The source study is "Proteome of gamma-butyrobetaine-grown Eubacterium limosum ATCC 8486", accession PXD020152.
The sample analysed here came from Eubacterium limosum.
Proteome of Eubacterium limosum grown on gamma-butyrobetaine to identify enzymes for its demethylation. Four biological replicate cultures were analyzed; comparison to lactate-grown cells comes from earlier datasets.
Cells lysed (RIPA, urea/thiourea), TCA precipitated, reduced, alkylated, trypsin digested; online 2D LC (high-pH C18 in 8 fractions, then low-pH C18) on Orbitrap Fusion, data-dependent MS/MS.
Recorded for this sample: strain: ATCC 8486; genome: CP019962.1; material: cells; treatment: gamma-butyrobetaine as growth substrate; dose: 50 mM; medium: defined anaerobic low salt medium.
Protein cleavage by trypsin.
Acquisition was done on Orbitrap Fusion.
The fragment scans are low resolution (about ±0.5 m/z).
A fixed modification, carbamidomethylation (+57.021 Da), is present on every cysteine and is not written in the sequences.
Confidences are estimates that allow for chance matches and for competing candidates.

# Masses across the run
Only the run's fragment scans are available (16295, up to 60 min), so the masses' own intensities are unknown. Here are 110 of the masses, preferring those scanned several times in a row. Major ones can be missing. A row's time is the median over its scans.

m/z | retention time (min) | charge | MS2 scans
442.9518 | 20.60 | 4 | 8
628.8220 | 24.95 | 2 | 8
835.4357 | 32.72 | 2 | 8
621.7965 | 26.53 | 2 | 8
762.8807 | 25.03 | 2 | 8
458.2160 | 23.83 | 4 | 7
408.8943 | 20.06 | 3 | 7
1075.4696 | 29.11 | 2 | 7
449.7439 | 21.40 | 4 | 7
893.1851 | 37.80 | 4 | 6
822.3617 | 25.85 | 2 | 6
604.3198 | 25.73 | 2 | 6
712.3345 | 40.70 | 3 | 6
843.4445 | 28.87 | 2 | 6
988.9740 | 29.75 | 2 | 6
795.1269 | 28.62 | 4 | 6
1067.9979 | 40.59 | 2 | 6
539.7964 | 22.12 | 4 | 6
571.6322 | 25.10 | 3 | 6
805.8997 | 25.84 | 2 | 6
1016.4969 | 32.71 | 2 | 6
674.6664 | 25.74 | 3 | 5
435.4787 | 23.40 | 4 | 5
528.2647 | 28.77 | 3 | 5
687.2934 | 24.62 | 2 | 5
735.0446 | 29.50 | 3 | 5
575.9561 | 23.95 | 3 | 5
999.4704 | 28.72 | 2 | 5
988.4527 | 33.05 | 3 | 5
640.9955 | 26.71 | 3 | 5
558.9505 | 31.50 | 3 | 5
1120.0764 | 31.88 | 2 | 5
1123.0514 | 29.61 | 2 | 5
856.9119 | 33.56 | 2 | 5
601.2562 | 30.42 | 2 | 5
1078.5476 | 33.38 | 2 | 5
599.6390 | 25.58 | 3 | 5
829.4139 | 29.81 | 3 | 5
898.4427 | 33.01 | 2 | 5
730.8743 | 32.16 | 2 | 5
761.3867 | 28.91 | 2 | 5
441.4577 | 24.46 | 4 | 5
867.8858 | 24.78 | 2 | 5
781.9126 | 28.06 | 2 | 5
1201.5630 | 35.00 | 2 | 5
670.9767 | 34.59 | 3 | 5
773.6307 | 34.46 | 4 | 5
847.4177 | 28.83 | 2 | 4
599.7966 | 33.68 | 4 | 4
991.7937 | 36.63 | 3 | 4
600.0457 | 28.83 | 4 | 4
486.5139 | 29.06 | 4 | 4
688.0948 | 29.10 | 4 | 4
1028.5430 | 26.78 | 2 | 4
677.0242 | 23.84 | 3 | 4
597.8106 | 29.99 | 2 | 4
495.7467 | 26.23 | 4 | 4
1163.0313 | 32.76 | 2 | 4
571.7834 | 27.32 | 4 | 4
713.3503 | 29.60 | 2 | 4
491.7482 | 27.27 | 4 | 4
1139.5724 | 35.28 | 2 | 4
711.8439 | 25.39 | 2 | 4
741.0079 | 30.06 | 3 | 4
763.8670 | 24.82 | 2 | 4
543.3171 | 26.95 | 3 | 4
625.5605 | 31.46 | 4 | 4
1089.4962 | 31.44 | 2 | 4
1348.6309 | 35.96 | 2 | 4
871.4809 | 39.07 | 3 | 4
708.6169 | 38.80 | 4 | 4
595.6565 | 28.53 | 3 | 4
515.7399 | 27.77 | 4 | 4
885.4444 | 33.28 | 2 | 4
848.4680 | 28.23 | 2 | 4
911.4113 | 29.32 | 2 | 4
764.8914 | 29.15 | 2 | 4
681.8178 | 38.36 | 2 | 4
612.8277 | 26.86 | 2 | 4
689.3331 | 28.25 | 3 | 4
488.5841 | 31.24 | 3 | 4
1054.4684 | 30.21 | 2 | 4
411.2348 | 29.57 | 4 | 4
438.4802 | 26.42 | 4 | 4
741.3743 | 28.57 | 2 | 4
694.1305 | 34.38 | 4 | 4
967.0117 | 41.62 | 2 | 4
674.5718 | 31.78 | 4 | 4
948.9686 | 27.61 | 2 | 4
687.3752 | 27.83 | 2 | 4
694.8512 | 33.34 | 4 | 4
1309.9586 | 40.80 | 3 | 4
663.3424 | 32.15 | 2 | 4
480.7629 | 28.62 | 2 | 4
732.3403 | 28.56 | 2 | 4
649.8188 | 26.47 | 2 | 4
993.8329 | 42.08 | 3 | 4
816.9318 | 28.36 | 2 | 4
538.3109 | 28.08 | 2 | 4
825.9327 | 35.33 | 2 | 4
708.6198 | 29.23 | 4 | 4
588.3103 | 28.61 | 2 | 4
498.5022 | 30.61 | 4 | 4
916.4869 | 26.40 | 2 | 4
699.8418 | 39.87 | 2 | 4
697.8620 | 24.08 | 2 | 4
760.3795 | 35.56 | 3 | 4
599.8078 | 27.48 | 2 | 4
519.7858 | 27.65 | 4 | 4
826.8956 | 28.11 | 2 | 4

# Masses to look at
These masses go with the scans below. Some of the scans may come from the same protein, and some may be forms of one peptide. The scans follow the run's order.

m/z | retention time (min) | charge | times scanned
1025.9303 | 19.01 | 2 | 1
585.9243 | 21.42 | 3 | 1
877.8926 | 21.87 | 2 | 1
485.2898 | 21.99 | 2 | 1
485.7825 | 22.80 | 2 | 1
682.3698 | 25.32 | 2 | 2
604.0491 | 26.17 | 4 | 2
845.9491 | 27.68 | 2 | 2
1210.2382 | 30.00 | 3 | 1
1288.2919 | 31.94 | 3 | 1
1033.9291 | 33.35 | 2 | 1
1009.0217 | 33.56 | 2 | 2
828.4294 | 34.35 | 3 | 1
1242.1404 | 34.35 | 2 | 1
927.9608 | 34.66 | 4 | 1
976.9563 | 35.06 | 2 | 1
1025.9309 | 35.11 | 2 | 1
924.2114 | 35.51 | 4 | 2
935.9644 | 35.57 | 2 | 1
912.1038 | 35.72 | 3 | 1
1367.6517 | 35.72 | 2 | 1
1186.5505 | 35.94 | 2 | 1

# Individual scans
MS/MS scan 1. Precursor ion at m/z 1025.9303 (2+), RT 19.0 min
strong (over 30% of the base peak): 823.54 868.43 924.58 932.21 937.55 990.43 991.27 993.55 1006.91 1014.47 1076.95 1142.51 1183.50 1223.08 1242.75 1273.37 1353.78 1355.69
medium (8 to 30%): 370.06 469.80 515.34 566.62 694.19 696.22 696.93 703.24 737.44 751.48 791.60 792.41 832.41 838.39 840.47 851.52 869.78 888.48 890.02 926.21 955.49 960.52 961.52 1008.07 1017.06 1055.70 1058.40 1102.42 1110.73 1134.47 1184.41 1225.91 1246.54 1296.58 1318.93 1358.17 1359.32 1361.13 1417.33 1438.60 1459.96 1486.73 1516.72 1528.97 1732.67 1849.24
Top hit: ASDFGGYGLCVDIMMDDGK (99%)
Source protein: Peptidoglycan DD-metalloendopeptidase family protein (B2M23_13030, A0AAC9W375)
Fragment annotation: y6 (696.22) | b8-H2O (737.44) | a9 (840.47) | b9 (868.43) | y8 (924.58) | y18²⁺ (990.43) | parent-H2O²⁺ (1017.06) | y10 (1183.50) | y10 13C (1184.41) | b12 (1242.75) | y11 (1296.58) | y12 (1353.78) | b13 (1355.69) | b14 (1486.73) | y13 (1516.72) | b16 (1732.67)

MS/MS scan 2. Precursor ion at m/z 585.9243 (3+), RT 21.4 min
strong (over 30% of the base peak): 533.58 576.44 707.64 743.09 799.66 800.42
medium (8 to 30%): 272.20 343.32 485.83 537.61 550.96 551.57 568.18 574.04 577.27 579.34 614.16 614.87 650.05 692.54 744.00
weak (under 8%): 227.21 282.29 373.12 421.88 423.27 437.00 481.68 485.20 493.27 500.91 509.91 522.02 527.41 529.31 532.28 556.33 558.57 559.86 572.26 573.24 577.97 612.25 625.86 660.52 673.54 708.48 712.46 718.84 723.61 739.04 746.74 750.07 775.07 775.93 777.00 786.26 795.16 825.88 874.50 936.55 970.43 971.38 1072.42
Top hit: SALANAENNHN[Deamidated]MDPEK (25%); SALANAENN[Deamidated]HNMDPEK (20%); SALAN[Deamidated]AENNHNMDPEK (20%); SALANAEN[Deamidated]NHNMDPEK (5%)
The peaks do not settle the modification site.
Source protein: Large ribosomal subunit protein uL22 (rplV, A0A0U3FCC7), if the peptide is right
Fragment annotation, assuming the first: b3 (272.20) | b4 (343.32) | y3 (373.12) | y8²⁺ (493.27) | y14³⁺ (533.58) | y10²⁺ (614.87) | y11²⁺ (650.05) | b13²⁺ (692.54) | y12²⁺ (707.64) | y13²⁺ (743.09) | y14²⁺ (799.66)

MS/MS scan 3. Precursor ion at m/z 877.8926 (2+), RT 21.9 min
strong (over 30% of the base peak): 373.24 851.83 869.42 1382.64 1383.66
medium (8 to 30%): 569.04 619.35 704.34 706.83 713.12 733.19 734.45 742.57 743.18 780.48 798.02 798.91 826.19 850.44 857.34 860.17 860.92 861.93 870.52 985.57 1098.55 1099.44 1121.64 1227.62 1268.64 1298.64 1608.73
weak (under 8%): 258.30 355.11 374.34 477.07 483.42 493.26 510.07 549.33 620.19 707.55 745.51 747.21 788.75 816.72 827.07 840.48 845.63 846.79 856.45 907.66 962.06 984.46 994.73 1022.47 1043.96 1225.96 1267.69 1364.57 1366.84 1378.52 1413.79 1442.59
Top hit: SALANAENNHNMDPEK (99%)
Source protein: Large ribosomal subunit protein uL22 (rplV, A0A0U3FCC7)
Fragment annotation: y2-H2O (258.30) | y3 (373.24) | y3 13C (374.34) | b11²⁺ (569.04) | y5 (619.35) | y5 13C (620.19) | y12²⁺ (706.83) | y13²⁺ (742.57) | y14²⁺ (798.91) | y8 (984.46) | b10 (1022.47) | y9 (1098.55) | y9 13C (1099.44) | y10 (1227.62) | b12 (1267.69) | y11 (1298.64) | b13-H2O (1364.57) | b13 (1382.64) | b13 13C (1383.66) | b15 (1608.73)

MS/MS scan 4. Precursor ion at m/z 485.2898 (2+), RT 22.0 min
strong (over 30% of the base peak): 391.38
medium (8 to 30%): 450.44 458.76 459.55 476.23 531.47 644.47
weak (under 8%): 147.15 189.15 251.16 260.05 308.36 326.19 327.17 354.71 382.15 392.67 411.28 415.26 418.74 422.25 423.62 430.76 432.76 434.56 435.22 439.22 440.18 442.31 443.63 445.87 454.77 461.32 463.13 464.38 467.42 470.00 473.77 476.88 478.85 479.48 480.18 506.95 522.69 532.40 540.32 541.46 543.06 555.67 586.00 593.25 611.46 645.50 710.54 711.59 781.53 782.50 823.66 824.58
Top hit: TSHITAVLK (99%)
Source protein: Large ribosomal subunit protein uL22 (rplV, A0A0U3FCC7)
Fragment annotation: y1 (147.15) | b3 (326.19) | y7²⁺ (391.38) | b4 (439.22) | parent-H2O²⁺ (476.23) | y5 (531.47) | y5 13C (532.40) | b6 (611.46) | y6 (644.47) | y6 13C (645.50) | b7 (710.54) | b7 13C (711.59) | y7 (781.53) | y7 13C (782.50) | b8 (823.66)

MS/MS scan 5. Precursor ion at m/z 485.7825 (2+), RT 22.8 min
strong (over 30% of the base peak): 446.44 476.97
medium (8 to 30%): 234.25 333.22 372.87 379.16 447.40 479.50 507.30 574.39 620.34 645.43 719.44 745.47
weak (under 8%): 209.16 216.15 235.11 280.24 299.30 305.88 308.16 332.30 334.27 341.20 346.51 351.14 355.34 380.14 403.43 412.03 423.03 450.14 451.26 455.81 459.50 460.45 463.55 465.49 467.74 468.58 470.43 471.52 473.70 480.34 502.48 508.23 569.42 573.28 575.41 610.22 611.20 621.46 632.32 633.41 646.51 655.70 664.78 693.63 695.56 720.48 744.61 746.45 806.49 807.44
Top hit: EPVAQIVSK (99%)
Source protein: Peptidoglycan DD-metalloendopeptidase family protein (B2M23_13030, A0AAC9W375)
Fragment annotation: b2-H2O (209.16) | y2 (234.25) | y3 (333.22) | y7²⁺ (372.87) | b4-H2O (379.16) | b4-H2O 13C (380.14) | y4 (446.44) | parent-H2O²⁺ (476.97) | b5-H2O (507.30) | y5 (574.39) | y5 13C (575.41) | b6-H2O (620.34) | y6 (645.43) | y6 13C (646.51) | b7-H2O (719.44) | y7 (744.61) | b8-H2O (806.49)

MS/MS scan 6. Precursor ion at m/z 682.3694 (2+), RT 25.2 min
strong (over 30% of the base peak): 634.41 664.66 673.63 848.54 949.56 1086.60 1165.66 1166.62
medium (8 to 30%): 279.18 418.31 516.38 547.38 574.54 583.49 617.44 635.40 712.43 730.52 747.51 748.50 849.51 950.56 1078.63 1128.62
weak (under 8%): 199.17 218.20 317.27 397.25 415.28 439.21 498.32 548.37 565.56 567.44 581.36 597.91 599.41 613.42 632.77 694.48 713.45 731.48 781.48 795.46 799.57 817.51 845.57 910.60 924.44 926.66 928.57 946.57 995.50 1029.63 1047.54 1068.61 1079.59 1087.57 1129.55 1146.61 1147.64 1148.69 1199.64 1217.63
Top hit: VVSETTLSETVAK (99%)
Source protein: Peptidoglycan DD-metalloendopeptidase family protein (B2M23_13030, A0AAC9W375)
Fragment annotation: b2 (199.17) | y2 (218.20) | y3 (317.27) | b4-H2O (397.25) | b4 (415.28) | y4 (418.31) | b5-H2O (498.32) | b5 (516.38) | y5 (547.38) | y5 13C (548.37) | y11-H2O²⁺ (574.54) | y11²⁺ (583.49) | b6-H2O (599.41) | b6 (617.44) | y6 (634.41) | y6 13C (635.40) | parent-H2O²⁺ (673.63) | b7-H2O (712.43) | b7-H2O 13C (713.45) | b7 (730.52) | b7 13C (731.48) | y7 (747.51) | y7 13C (748.50) | b8-H2O (799.57) | b8 (817.51) | y8 (848.54) | y8 13C (849.51) | b9-H2O (928.57) | b9 (946.57) | y9 (949.56) | y9 13C (950.56) | b10-H2O (1029.63) | b10 (1047.54) | y10 (1078.63) | y10 13C (1079.59) | b11-H2O (1128.62) | b11-H2O 13C (1129.55) | b11 (1146.61) | y11-H2O (1147.64) | y11 (1165.66) | y11 13C (1166.62) | b12-H2O (1199.64) | b12 (1217.63)

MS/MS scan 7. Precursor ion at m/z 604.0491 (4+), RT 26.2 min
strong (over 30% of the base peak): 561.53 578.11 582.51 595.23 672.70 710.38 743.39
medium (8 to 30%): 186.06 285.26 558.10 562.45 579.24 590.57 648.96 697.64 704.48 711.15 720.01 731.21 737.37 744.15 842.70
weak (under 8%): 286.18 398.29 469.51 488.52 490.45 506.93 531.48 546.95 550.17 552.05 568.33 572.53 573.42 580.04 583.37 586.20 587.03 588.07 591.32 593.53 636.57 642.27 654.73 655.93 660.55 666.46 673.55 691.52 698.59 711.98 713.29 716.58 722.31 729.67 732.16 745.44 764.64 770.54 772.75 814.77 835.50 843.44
Top hit: GQVIALM[Oxidation]GSTGNSTGPHSHFEIR as its M+1 isotope (99%)
Source protein: Peptidoglycan DD-metalloendopeptidase family protein (B2M23_13030, A0AAC9W375)
Fragment annotation: b2 (186.06) | b3 (285.26) | b4 (398.29) | b6 (582.51) | b6 13C (583.37) | y18³⁺ (648.96) | y19³⁺ (672.70) | y12²⁺ (691.52) | y20³⁺ (710.38) | y13²⁺ (720.01) | y21³⁺ (743.39) | y16²⁺ (842.70)

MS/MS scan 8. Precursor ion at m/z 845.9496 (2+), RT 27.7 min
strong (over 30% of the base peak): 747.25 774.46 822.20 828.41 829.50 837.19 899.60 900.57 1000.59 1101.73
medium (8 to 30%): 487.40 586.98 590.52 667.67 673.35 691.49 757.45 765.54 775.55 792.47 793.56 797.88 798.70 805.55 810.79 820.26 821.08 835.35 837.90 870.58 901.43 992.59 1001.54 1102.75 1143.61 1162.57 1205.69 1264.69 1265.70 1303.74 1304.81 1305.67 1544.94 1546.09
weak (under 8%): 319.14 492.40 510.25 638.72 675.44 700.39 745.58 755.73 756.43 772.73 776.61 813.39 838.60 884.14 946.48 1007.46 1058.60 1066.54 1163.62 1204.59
Top hit: VVVEYTTPEGEVLQK (99%)
Source protein: Peptide deformylase (def, A0AAC9QTL8)
Fragment annotation: y4 (487.40) | b5 (590.52) | b6-H2O or y6 (673.35) | b6 (691.49) | y13²⁺ (747.25) | b7-H2O (774.46) | b7-H2O 13C (775.55) | b7 (792.47) | parent-H2O²⁺ (837.19) | y8 (899.60) | y8 13C (900.57) | y9 (1000.59) | y9 13C (1001.54) | b10-NH3 (1058.60) | y10 (1101.73) | y10 13C (1102.75) | b11 (1204.59) | y11 (1264.69) | y11 13C (1265.70) | b12 (1303.74) | b12 13C (1304.81) | b14 (1544.94) | b14 13C (1546.09)

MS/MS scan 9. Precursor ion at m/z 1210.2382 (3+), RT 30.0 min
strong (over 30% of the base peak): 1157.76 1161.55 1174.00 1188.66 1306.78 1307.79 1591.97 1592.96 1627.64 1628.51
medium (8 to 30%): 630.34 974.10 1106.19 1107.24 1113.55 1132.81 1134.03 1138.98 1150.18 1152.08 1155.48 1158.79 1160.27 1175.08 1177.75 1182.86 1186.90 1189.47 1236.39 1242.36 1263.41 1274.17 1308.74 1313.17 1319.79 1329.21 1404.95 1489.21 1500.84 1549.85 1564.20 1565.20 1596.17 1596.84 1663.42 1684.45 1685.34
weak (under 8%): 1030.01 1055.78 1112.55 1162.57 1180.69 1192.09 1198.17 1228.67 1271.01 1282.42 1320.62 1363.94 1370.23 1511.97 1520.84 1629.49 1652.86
Top hit: no confident match

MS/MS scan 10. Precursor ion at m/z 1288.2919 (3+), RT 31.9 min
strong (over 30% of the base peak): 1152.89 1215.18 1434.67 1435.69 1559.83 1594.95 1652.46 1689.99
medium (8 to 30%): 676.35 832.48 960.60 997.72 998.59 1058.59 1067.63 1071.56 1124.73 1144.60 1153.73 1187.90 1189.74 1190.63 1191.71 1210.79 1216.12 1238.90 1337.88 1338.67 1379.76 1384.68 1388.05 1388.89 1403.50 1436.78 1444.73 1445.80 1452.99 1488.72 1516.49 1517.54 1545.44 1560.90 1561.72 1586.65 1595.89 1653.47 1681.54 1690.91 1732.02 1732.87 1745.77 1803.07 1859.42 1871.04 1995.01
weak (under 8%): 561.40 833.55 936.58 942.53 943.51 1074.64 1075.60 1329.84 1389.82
Top hit: KEDIPFQTVEQEDPNVYVDQTVVTQQGVN[Deamidated]GELDK (90%)
Source protein: Peptidoglycan DD-metalloendopeptidase family protein (B2M23_13030, A0AAC9W375)
Fragment annotation: y5 (561.40) | y6 (676.35) | y8 (832.48) | y9-NH3 (943.51) | y9 (960.60) | y18²⁺ (997.72) | b9 (1058.59) | y10-NH3 (1071.56) | y21²⁺ (1152.89) | b10 or b20²⁺ (1187.90) | y11 (1189.74) | b21²⁺ (1238.90) | y24-H2O²⁺ (1329.84) | b23²⁺ (1337.88) | y13 or b24²⁺ (1388.05) | y25²⁺ (1403.50) | b12 (1444.73) | y26²⁺ (1452.99) | y14 (1488.72) | b26²⁺ (1516.49) | b13 (1559.83) | b13 13C (1560.90) | y16 (1732.02) | y16 13C (1732.87) | y31²⁺ (1745.77)

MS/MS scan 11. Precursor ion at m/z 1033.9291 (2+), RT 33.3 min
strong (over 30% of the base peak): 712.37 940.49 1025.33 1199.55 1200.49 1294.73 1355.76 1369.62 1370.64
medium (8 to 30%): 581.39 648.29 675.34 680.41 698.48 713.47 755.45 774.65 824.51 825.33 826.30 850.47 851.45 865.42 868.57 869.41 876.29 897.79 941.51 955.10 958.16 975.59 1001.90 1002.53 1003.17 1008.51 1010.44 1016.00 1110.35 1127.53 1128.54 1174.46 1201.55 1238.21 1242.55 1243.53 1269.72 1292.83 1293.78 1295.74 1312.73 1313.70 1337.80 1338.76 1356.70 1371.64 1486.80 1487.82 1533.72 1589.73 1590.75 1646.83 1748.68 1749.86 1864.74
Against scan 1, the neutral mass is about 16.00 Da heavier. The peaks in common include scan 1's b9, b12, b13 and b14. Shifted by that mass: that scan's b16 to 1748.68, y6 to 712.37, y8 to 940.49, y10 to 1199.55, y11 to 1312.73.
Top hit: ASDFGGYGLCVDIMM[Oxidation]DDGK (95%)
Source protein: Peptidoglycan DD-metalloendopeptidase family protein (B2M23_13030, A0AAC9W375)
Fragment annotation: y5 (581.39) | b7-H2O (680.41) | b7 (698.48) | y6 (712.37) | y6 13C (713.47) | b8 (755.45) | y7 (825.33) | y7 13C (826.30) | b9-H2O (850.47) | b9 (868.57) | y16²⁺ (897.79) | y8 (940.49) | y8 13C (941.51) | y17²⁺ (955.10) | b10-H2O (1010.44) | parent-H2O²⁺ (1025.33) | b11 (1127.53) | y10 (1199.55) | y10 13C (1200.49) | b12 (1242.55) | b12 13C (1243.53) | y11 (1312.73) | y11 13C (1313.70) | b13-H2O (1337.80) | b13-H2O 13C (1338.76) | b13 (1355.76) | b13 13C (1356.70) | y12 (1369.62) | y12 13C (1370.64) | b14 (1486.80) | b14 13C (1487.82) | y14 (1589.73) | y14 13C (1590.75) | y15 (1646.83) | b16 (1748.68) | b16 13C (1749.86)

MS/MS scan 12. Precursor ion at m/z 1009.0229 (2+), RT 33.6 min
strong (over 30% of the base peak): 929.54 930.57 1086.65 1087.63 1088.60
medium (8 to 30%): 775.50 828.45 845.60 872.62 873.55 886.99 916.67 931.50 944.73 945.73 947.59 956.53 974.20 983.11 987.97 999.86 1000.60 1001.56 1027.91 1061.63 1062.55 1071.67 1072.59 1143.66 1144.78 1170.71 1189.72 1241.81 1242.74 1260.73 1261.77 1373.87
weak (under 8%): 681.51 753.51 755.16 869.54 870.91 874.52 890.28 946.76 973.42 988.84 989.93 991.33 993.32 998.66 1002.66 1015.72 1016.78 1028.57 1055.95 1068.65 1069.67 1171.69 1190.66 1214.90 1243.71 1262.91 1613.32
Top hit: EESNALLAQNPGLIASFSR (90%)
Source protein: fructose-bisphosphate aldolase (PTZ04_04910, A0ABT5UKZ8)
Fragment annotation: y7-H2O (775.50) | b8 (828.45) | y9-H2O (929.54) | y9-NH3 (930.57) | y9-NH3 13C (931.50) | y18²⁺ (944.73) | y9 (947.59) | b9 (956.53) | y10 (1061.63) | y10 13C (1062.55) | y11 (1189.72) | y11 13C (1190.66) | y12 (1260.73) | y12 13C (1261.77) | y13 (1373.87)

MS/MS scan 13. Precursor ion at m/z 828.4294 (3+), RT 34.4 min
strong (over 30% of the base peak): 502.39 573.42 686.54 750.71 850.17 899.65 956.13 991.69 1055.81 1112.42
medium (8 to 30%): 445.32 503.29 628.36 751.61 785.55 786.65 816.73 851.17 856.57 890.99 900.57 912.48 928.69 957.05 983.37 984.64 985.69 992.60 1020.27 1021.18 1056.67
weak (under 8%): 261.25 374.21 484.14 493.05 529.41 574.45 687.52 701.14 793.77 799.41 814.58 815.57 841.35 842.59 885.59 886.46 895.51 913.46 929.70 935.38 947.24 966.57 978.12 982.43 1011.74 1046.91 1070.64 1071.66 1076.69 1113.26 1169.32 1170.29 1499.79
Top hit: VDGQEVGNLASSDQVQAVIAGAINK (99%)
Source protein: Peptidoglycan DD-metalloendopeptidase family protein (B2M23_13030, A0AAC9W375)
Fragment annotation: y2 (261.25) | y3 (374.21) | y4 (445.32) | y10²⁺ (493.05) | y5 (502.39) | y5 13C (503.29) | b5 (529.41) | y6 (573.42) | y6 13C (574.45) | b6 (628.36) | y7 (686.54) | y7 13C (687.52) | b15²⁺ (750.71) | y8 (785.55) | b8 (799.41) | b16²⁺ (814.58) | b17²⁺ (850.17) | y9 (856.57) | b9-NH3 (895.51) | b18²⁺ (899.65) | b9 (912.48) | b9 13C (913.46) | y19²⁺ (928.69) | b19²⁺ (956.13) | y20²⁺ (978.12) | y10 (984.64) | y10 13C (985.69) | b20²⁺ (991.69) | b21²⁺ (1020.27) | b22²⁺ (1055.81) | b11 (1070.64) | b23²⁺ (1112.42) | b24²⁺ (1169.32) | b15 (1499.79)

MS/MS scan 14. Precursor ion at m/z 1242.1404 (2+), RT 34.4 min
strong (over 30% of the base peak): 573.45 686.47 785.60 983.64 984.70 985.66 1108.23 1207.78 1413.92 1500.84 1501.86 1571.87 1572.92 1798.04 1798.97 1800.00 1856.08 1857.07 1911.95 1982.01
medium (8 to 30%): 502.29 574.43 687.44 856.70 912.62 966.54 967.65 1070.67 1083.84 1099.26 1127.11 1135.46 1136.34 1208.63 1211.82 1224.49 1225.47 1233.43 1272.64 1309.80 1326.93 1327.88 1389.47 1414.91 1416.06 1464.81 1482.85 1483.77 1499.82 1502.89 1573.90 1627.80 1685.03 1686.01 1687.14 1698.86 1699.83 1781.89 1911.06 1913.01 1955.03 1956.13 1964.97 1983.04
Same neutral mass as scan 13, in a different charge state and at about the same time. The peaks in common include that scan's b11, b15, y5, y6, y7, y8, y9 and y10.
Top hit: VDGQEVGNLASSDQVQAVIAGAINK (99%)
Source protein: Peptidoglycan DD-metalloendopeptidase family protein (B2M23_13030, A0AAC9W375)
Fragment annotation: y5 (502.29) | y6 (573.45) | y6 13C (574.43) | y7 (686.47) | y7 13C (687.44) | y8 (785.60) | y9 (856.70) | b9 (912.62) | b10-NH3 (966.54) | y10-NH3 (967.65) | b10 (983.64) | y10 (984.70) | y10 13C (985.66) | b11 (1070.67) | y11 (1083.84) | y23²⁺ (1135.46) | y12 (1211.82) | parent-H2O²⁺ (1233.43) | b13 (1272.64) | y13-NH3 (1309.80) | y13 (1326.93) | y13 13C (1327.88) | y14 (1413.92) | y14 13C (1414.91) | b15-NH3 or y15-H2O (1482.85) | b15 (1499.82) | y15 (1500.84) | y15 13C (1501.86) | y16 (1571.87) | y16 13C (1572.92) | b16 (1627.80) | y17 (1685.03) | y17 13C (1686.01) | b17 (1698.86) | b17 13C (1699.83) | b18 (1798.04) | y19 (1856.08) | b19 (1911.06) | b19 13C (1911.95) | y20 (1955.03) | y20 13C (1956.13) | b20-NH3 (1964.97) | b20 (1982.01) | b20 13C (1983.04)

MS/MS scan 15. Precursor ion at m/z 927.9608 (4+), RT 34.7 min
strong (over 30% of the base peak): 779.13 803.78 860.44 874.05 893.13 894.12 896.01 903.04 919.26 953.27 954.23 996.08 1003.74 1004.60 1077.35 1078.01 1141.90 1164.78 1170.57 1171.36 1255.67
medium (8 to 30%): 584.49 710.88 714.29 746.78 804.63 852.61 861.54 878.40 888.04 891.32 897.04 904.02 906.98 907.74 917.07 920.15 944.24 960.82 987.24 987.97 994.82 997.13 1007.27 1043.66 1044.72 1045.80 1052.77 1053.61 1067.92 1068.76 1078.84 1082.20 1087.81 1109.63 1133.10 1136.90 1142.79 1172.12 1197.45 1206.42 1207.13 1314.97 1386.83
Top hit: SITFNKPM[Oxidation]FSEEEFTDALNAQDLQVGVHGVQLK (99%)
Source protein: Peptidoglycan DD-metalloendopeptidase family protein (B2M23_13030, A0AAC9W375)
Fragment annotation: y13²⁺ (710.88) | b12²⁺ (714.29) | b13²⁺ (779.13) | b14²⁺ (852.61) | y16²⁺ (860.44) | b15²⁺ (903.04) | y18²⁺ (953.27) | b16²⁺ (960.82) | b17²⁺ (996.08) | y19²⁺ (1003.74) | b18-H2O²⁺ or y28-H2O³⁺ (1043.66) | b18²⁺ (1052.77) | y20²⁺ (1077.35) | y29³⁺ (1087.81) | b19²⁺ (1109.63) | y21²⁺ (1141.90) | y31³⁺ (1170.57) | y22²⁺ (1206.42)

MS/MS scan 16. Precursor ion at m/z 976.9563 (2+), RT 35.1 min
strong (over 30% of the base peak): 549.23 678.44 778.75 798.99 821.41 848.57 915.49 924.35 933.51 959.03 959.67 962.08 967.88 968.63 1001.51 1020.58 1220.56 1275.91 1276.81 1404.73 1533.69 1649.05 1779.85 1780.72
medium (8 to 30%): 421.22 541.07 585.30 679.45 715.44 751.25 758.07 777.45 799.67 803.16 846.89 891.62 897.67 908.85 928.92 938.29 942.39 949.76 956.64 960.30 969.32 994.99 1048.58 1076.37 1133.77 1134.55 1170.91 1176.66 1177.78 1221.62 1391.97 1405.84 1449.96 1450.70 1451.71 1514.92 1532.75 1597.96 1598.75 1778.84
Top hit: DAAVFTQSLDQVEQDMR (99%)
Source protein: Peptidoglycan DD-metalloendopeptidase family protein (B2M23_13030, A0AAC9W375)
Fragment annotation: y3 (421.22) | y4 (549.23) | y5 (678.44) | y5 13C (679.45) | b7-H2O (715.44) | y6 (777.45) | y13²⁺ (798.99) | y14²⁺ (848.57) | b9-H2O (915.49) | b9 (933.51) | parent-H2O²⁺ (967.88) | y8 (1020.58) | b10 (1048.58) | y9 (1133.77) | b11 (1176.66) | y10 (1220.56) | y10 13C (1221.62) | b12 (1275.91) | b13 (1404.73) | b13 13C (1405.84) | y12 (1449.96) | b14-H2O (1514.92) | b14 (1532.75) | b14 13C (1533.69) | b16 (1778.84)

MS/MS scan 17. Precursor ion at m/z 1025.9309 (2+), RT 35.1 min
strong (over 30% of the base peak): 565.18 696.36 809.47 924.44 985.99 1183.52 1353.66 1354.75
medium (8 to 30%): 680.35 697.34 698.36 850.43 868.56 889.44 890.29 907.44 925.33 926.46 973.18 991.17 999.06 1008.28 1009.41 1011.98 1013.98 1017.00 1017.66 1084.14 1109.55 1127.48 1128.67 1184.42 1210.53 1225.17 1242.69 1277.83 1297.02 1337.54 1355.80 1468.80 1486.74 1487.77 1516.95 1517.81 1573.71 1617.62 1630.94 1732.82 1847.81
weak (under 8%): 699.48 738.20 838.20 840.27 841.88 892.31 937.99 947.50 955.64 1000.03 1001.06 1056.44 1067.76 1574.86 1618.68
The same precursor as scan 1, but 16 min later. Recurring here: scan 1's b12, b14, b16, y6, y8, y10, y12 and y13.
Top hit: ASDFGGYGLCVDIMMDDGK (99%)
Source protein: Peptidoglycan DD-metalloendopeptidase family protein (B2M23_13030, A0AAC9W375)
Fragment annotation: y5 (565.18) | b7-H2O (680.35) | y6 (696.36) | y6 13C (697.34) | b7 (698.36) | b7 13C (699.48) | y7 (809.47) | b9-H2O (850.43) | b9 (868.56) | y16²⁺ (889.44) | y8-NH3 (907.44) | y8 (924.44) | y8 13C (925.33) | y17-H2O²⁺ (937.99) | parent-H2O²⁺ (1017.00) | b11-H2O (1109.55) | b11 (1127.48) | b11 13C (1128.67) | y10 (1183.52) | y10 13C (1184.42) | b12 (1242.69) | b13-H2O (1337.54) | y12 (1353.66) | y12 13C (1354.75) | b14-H2O (1468.80) | b14 (1486.74) | b14 13C (1487.77) | y13 (1516.95) | y14 (1573.71) | y14 13C (1574.86) | b15 (1617.62) | b15 13C (1618.68) | y15 (1630.94) | b16 (1732.82) | b17 (1847.81)

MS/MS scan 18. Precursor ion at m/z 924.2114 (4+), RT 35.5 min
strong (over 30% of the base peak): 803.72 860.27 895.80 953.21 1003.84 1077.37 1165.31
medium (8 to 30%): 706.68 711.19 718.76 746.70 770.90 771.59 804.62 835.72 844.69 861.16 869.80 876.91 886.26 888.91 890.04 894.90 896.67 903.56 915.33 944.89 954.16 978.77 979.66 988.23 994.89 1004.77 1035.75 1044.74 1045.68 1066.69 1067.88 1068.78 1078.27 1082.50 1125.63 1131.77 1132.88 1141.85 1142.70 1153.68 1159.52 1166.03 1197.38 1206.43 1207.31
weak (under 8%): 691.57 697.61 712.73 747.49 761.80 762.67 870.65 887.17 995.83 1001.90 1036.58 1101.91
Top hit: SITFNKPMFSEEEFTDALNAQDLQVGVHGVQLK as its M+1 isotope (55%); SITFNKPMFSEEEFTDALN[Deamidated]AQDLQVGVHGVQLK (25%)
Deamidation and a 13C precursor both add about 1 Da.
Source protein: Peptidoglycan DD-metalloendopeptidase family protein (B2M23_13030, A0AAC9W375), if the peptide is right
Fragment annotation, assuming the first: b6 (691.57) | b13²⁺ (770.90) | y15²⁺ (803.72) | y16²⁺ (860.27) | y17²⁺ (895.80) | y18²⁺ (953.21) | b17²⁺ (988.23) | y19²⁺ (1003.84) | b9 (1066.69) | y20²⁺ (1077.37) | y21²⁺ (1141.85) | b10 (1153.68) | y31³⁺ (1165.31) | y22²⁺ (1206.43)

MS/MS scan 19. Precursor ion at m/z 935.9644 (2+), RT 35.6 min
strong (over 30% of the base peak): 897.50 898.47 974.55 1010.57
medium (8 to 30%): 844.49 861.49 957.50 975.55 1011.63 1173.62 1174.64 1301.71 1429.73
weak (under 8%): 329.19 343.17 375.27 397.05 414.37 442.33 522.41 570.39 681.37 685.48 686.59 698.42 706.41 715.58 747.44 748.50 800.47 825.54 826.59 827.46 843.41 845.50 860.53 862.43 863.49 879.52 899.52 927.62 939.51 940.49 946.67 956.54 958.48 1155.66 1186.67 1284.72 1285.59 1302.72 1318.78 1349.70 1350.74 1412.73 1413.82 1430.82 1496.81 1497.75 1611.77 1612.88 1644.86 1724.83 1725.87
Top hit: INDVQQYLPDYFDIK (99%)
Source protein: Peptidoglycan DD-metalloendopeptidase family protein (B2M23_13030, A0AAC9W375)
Fragment annotation: b3 (343.17) | y3 (375.27) | b4 (442.33) | y4 (522.41) | b5 (570.39) | b6-NH3 (681.37) | y5 (685.48) | y5 13C (686.59) | b6 (698.42) | y6 (800.47) | b7-H2O (843.41) | b7-NH3 (844.49) | b7-NH3 13C (845.50) | b7 (861.49) | b7 13C (862.43) | y7 (897.50) | y7 13C (898.47) | b8-H2O (956.54) | b8-NH3 (957.50) | b8-NH3 13C (958.48) | b8 (974.55) | b8 13C (975.55) | y8 (1010.57) | y8 13C (1011.63) | y9-H2O (1155.66) | y9 (1173.62) | y9 13C (1174.64) | b10 (1186.67) | y10-NH3 (1284.72) | y10-NH3 13C (1285.59) | y10 (1301.71) | y10 13C (1302.72) | b11 (1349.70) | b11 13C (1350.74) | y11-NH3 (1412.73) | y11-NH3 13C (1413.82) | y11 (1429.73) | y11 13C (1430.82) | b12 (1496.81) | b12 13C (1497.75) | b13 (1611.77) | b13 13C (1612.88) | b14 (1724.83) | b14 13C (1725.87)

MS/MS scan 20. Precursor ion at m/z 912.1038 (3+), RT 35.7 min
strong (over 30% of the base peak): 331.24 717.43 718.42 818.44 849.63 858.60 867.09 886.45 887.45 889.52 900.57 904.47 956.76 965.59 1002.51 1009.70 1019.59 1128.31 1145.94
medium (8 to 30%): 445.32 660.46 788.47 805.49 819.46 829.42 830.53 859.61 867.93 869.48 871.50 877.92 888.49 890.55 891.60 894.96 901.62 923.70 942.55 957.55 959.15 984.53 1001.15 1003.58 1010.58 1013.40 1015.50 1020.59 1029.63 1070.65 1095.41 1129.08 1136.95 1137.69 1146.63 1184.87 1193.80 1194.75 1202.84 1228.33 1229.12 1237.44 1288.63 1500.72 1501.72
Top hit: NFSIDDLVDPTACANVLATGNTNPSK (99%)
Source protein: Peptidoglycan DD-metalloendopeptidase family protein (B2M23_13030, A0AAC9W375)
Fragment annotation: y3 (331.24) | y4 (445.32) | y6 (660.46) | y7 (717.43) | y7 13C (718.42) | b7-NH3 (788.47) | b7 (805.49) | y8 (818.44) | y8 13C (819.46) | y17²⁺ (858.60) | b16²⁺ (867.09) | y9-H2O (871.50) | b8-H2O (886.45) | b8-NH3 (887.45) | b8-NH3 13C (888.49) | y9 (889.52) | y9 13C (890.55) | b8 (904.47) | b17²⁺ (923.70) | b18²⁺ (959.15) | y19²⁺ (965.59) | y10-H2O (984.53) | y10 (1002.51) | y10 13C (1003.58) | b19²⁺ (1009.70) | b9 (1019.59) | b9 13C (1020.59) | y21-H2O²⁺ (1070.65) | b22²⁺ (1145.94) | y23²⁺ or b23-H2O²⁺ (1193.80) | b23²⁺ (1202.84) | y24²⁺ (1237.44) | b12 (1288.63) | y15-NH3 (1500.72)

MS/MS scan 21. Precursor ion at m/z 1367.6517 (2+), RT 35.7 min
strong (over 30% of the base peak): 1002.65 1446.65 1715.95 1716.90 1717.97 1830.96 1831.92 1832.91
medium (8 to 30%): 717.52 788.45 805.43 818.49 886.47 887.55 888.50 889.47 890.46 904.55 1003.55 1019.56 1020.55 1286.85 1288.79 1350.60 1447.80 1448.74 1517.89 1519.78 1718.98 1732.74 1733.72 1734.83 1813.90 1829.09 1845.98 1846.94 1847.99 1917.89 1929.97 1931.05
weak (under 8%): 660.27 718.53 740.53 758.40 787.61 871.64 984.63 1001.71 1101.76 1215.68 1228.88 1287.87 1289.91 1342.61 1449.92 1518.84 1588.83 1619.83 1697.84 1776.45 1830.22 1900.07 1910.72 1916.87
The same neutral mass as scan 20, at another charge and at about the same time. Recurring here: that scan's b7, b8, b9, b12, y7, y8, y9 and y10.
Top hit: NFSIDDLVDPTACANVLATGNTNPSK (99%)
Source protein: Peptidoglycan DD-metalloendopeptidase family protein (B2M23_13030, A0AAC9W375)
Fragment annotation: y7 (717.52) | y7 13C (718.53) | b7-NH3 (788.45) | b7 (805.43) | y8 (818.49) | y9-H2O (871.64) | b8-H2O (886.47) | b8-NH3 (887.55) | b8-NH3 13C (888.50) | y9 (889.47) | y9 13C (890.46) | b8 (904.55) | y10-H2O (984.63) | y10 (1002.65) | y10 13C (1003.55) | b9 (1019.56) | b9 13C (1020.55) | y11 (1101.76) | y12 (1215.68) | y13 (1286.85) | y13 13C (1287.87) | b12 (1288.79) | b12 13C (1289.91) | y14 (1446.65) | y14 13C (1447.80) | b13 (1448.74) | b13 13C (1449.92) | y15 (1517.89) | y15 13C (1518.84) | b14 (1519.78) | y17-H2O (1697.84) | y17 (1715.95) | y17 13C (1716.90) | b16 (1732.74) | b16 13C (1733.72) | y18-NH3 (1813.90) | y18 (1830.96) | y18 13C (1831.92) | b17 (1845.98) | b17 13C (1846.94) | b18-NH3 (1900.07) | b18 (1916.87) | y19 (1929.97) | y19 13C (1931.05)

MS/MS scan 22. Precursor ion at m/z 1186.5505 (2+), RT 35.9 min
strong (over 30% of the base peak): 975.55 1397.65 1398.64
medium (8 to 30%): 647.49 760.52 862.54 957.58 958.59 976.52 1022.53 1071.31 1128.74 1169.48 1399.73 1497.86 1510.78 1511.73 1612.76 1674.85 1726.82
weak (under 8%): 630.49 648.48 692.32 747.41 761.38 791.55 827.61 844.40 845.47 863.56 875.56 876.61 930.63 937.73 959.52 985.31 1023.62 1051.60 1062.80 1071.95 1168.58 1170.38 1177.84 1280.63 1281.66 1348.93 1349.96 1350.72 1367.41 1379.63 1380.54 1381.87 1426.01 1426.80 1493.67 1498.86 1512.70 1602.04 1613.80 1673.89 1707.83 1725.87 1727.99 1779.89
Top hit: IN[Deamidated]DVQQYLPDYFDIKDGDNV (50%); INDVQ[Deamidated]QYLPDYFDIKDGDNV (25%); INDVQQ[Deamidated]YLPDYFDIKDGDNV (10%)
The peaks do not settle the modification site.
Source protein: Peptidoglycan DD-metalloendopeptidase family protein (B2M23_13030, A0AAC9W375)
Fragment annotation, assuming the first: y6 (647.49) | y6 13C (648.48) | y7 (760.52) | y7 13C (761.38) | b7-H2O (844.40) | b7 (862.54) | b7 13C (863.56) | y8 (875.56) | b8-H2O (957.58) | b8-NH3 (958.59) | b8-NH3 13C (959.52) | b8 (975.55) | b8 13C (976.52) | y9 (1022.53) | y9 13C (1023.62) | b18²⁺ (1071.31) | y10-NH3 (1168.58) | b10-H2O (1169.48) | b10-H2O 13C (1170.38) | b11 (1350.72) | y12-H2O (1379.63) | y12-H2O 13C (1380.54) | y12 (1397.65) | y12 13C (1398.64) | y13-NH3 (1493.67) | b12 (1497.86) | b12 13C (1498.86) | y13 (1510.78) | y13 13C (1511.73) | b13 (1612.76) | b13 13C (1613.80) | y14 (1673.89) | b14-H2O (1707.83) | b14 (1725.87)

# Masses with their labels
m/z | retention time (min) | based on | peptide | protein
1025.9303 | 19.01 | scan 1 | ASDFGGYGLCVDIMMDDGK | Peptidoglycan DD-metalloendopeptidase family protein (A0AAC9W375)
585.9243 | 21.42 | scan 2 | SALANAENNHN[Deamidated]MDPEK (only a guess) | rplV, if the peptide is right
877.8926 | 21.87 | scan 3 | SALANAENNHNMDPEK | rplV
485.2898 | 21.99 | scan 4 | TSHITAVLK | rplV
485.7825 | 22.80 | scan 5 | EPVAQIVSK | Peptidoglycan DD-metalloendopeptidase family protein (A0AAC9W375)
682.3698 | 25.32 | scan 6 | VVSETTLSETVAK | Peptidoglycan DD-metalloendopeptidase family protein (A0AAC9W375)
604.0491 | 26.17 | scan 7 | GQVIALM[Oxidation]GSTGNSTGPHSHFEIR as its M+1 isotope | Peptidoglycan DD-metalloendopeptidase family protein (A0AAC9W375)
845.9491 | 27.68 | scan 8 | VVVEYTTPEGEVLQK | def
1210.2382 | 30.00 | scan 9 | unknown | -
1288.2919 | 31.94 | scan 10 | KEDIPFQTVEQEDPNVYVDQTVVTQQGVN[Deamidated]GELDK | Peptidoglycan DD-metalloendopeptidase family protein (A0AAC9W375)
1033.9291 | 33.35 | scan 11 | ASDFGGYGLCVDIMM[Oxidation]DDGK | Peptidoglycan DD-metalloendopeptidase family protein (A0AAC9W375)
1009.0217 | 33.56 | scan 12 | EESNALLAQNPGLIASFSR | fructose-bisphosphate aldolase (A0ABT5UKZ8)
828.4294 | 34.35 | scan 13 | VDGQEVGNLASSDQVQAVIAGAINK | Peptidoglycan DD-metalloendopeptidase family protein (A0AAC9W375)
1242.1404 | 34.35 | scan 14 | VDGQEVGNLASSDQVQAVIAGAINK | Peptidoglycan DD-metalloendopeptidase family protein (A0AAC9W375)
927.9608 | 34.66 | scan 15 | SITFNKPM[Oxidation]FSEEEFTDALNAQDLQVGVHGVQLK | Peptidoglycan DD-metalloendopeptidase family protein (A0AAC9W375)
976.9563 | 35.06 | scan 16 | DAAVFTQSLDQVEQDMR | Peptidoglycan DD-metalloendopeptidase family protein (A0AAC9W375)
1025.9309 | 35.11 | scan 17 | ASDFGGYGLCVDIMMDDGK | Peptidoglycan DD-metalloendopeptidase family protein (A0AAC9W375)
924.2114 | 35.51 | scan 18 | SITFNKPMFSEEEFTDALNAQDLQVGVHGVQLK as its M+1 isotope (uncertain) | Peptidoglycan DD-metalloendopeptidase family protein (A0AAC9W375), if the peptide is right
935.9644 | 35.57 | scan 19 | INDVQQYLPDYFDIK | Peptidoglycan DD-metalloendopeptidase family protein (A0AAC9W375)
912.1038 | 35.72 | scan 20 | NFSIDDLVDPTACANVLATGNTNPSK | Peptidoglycan DD-metalloendopeptidase family protein (A0AAC9W375)
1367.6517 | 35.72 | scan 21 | NFSIDDLVDPTACANVLATGNTNPSK | Peptidoglycan DD-metalloendopeptidase family protein (A0AAC9W375)
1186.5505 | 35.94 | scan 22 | IN[Deamidated]DVQQYLPDYFDIKDGDNV (site uncertain) | Peptidoglycan DD-metalloendopeptidase family protein (A0AAC9W375)

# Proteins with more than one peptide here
- Scans 1, 5, 6, 7, 10, 11, 13, 14, 15, 16, 17, 19, 20, 21 and 22: 11 peptides of Peptidoglycan DD-metalloendopeptidase family protein (B2M23_13030, A0AAC9W375). These scans cover residues 54-70, 89-146, 171-196, 268-301, 312-333, 392-410 and 432-474 of its 474 residues. Scan 18 may belong here too.
- Scans 3 and 4: 2 peptides of Large ribosomal subunit protein uL22 (rplV, A0A0U3FCC7). These scans cover residues 53-68 and 100-108 of its 114 residues. Scan 2 may belong here too.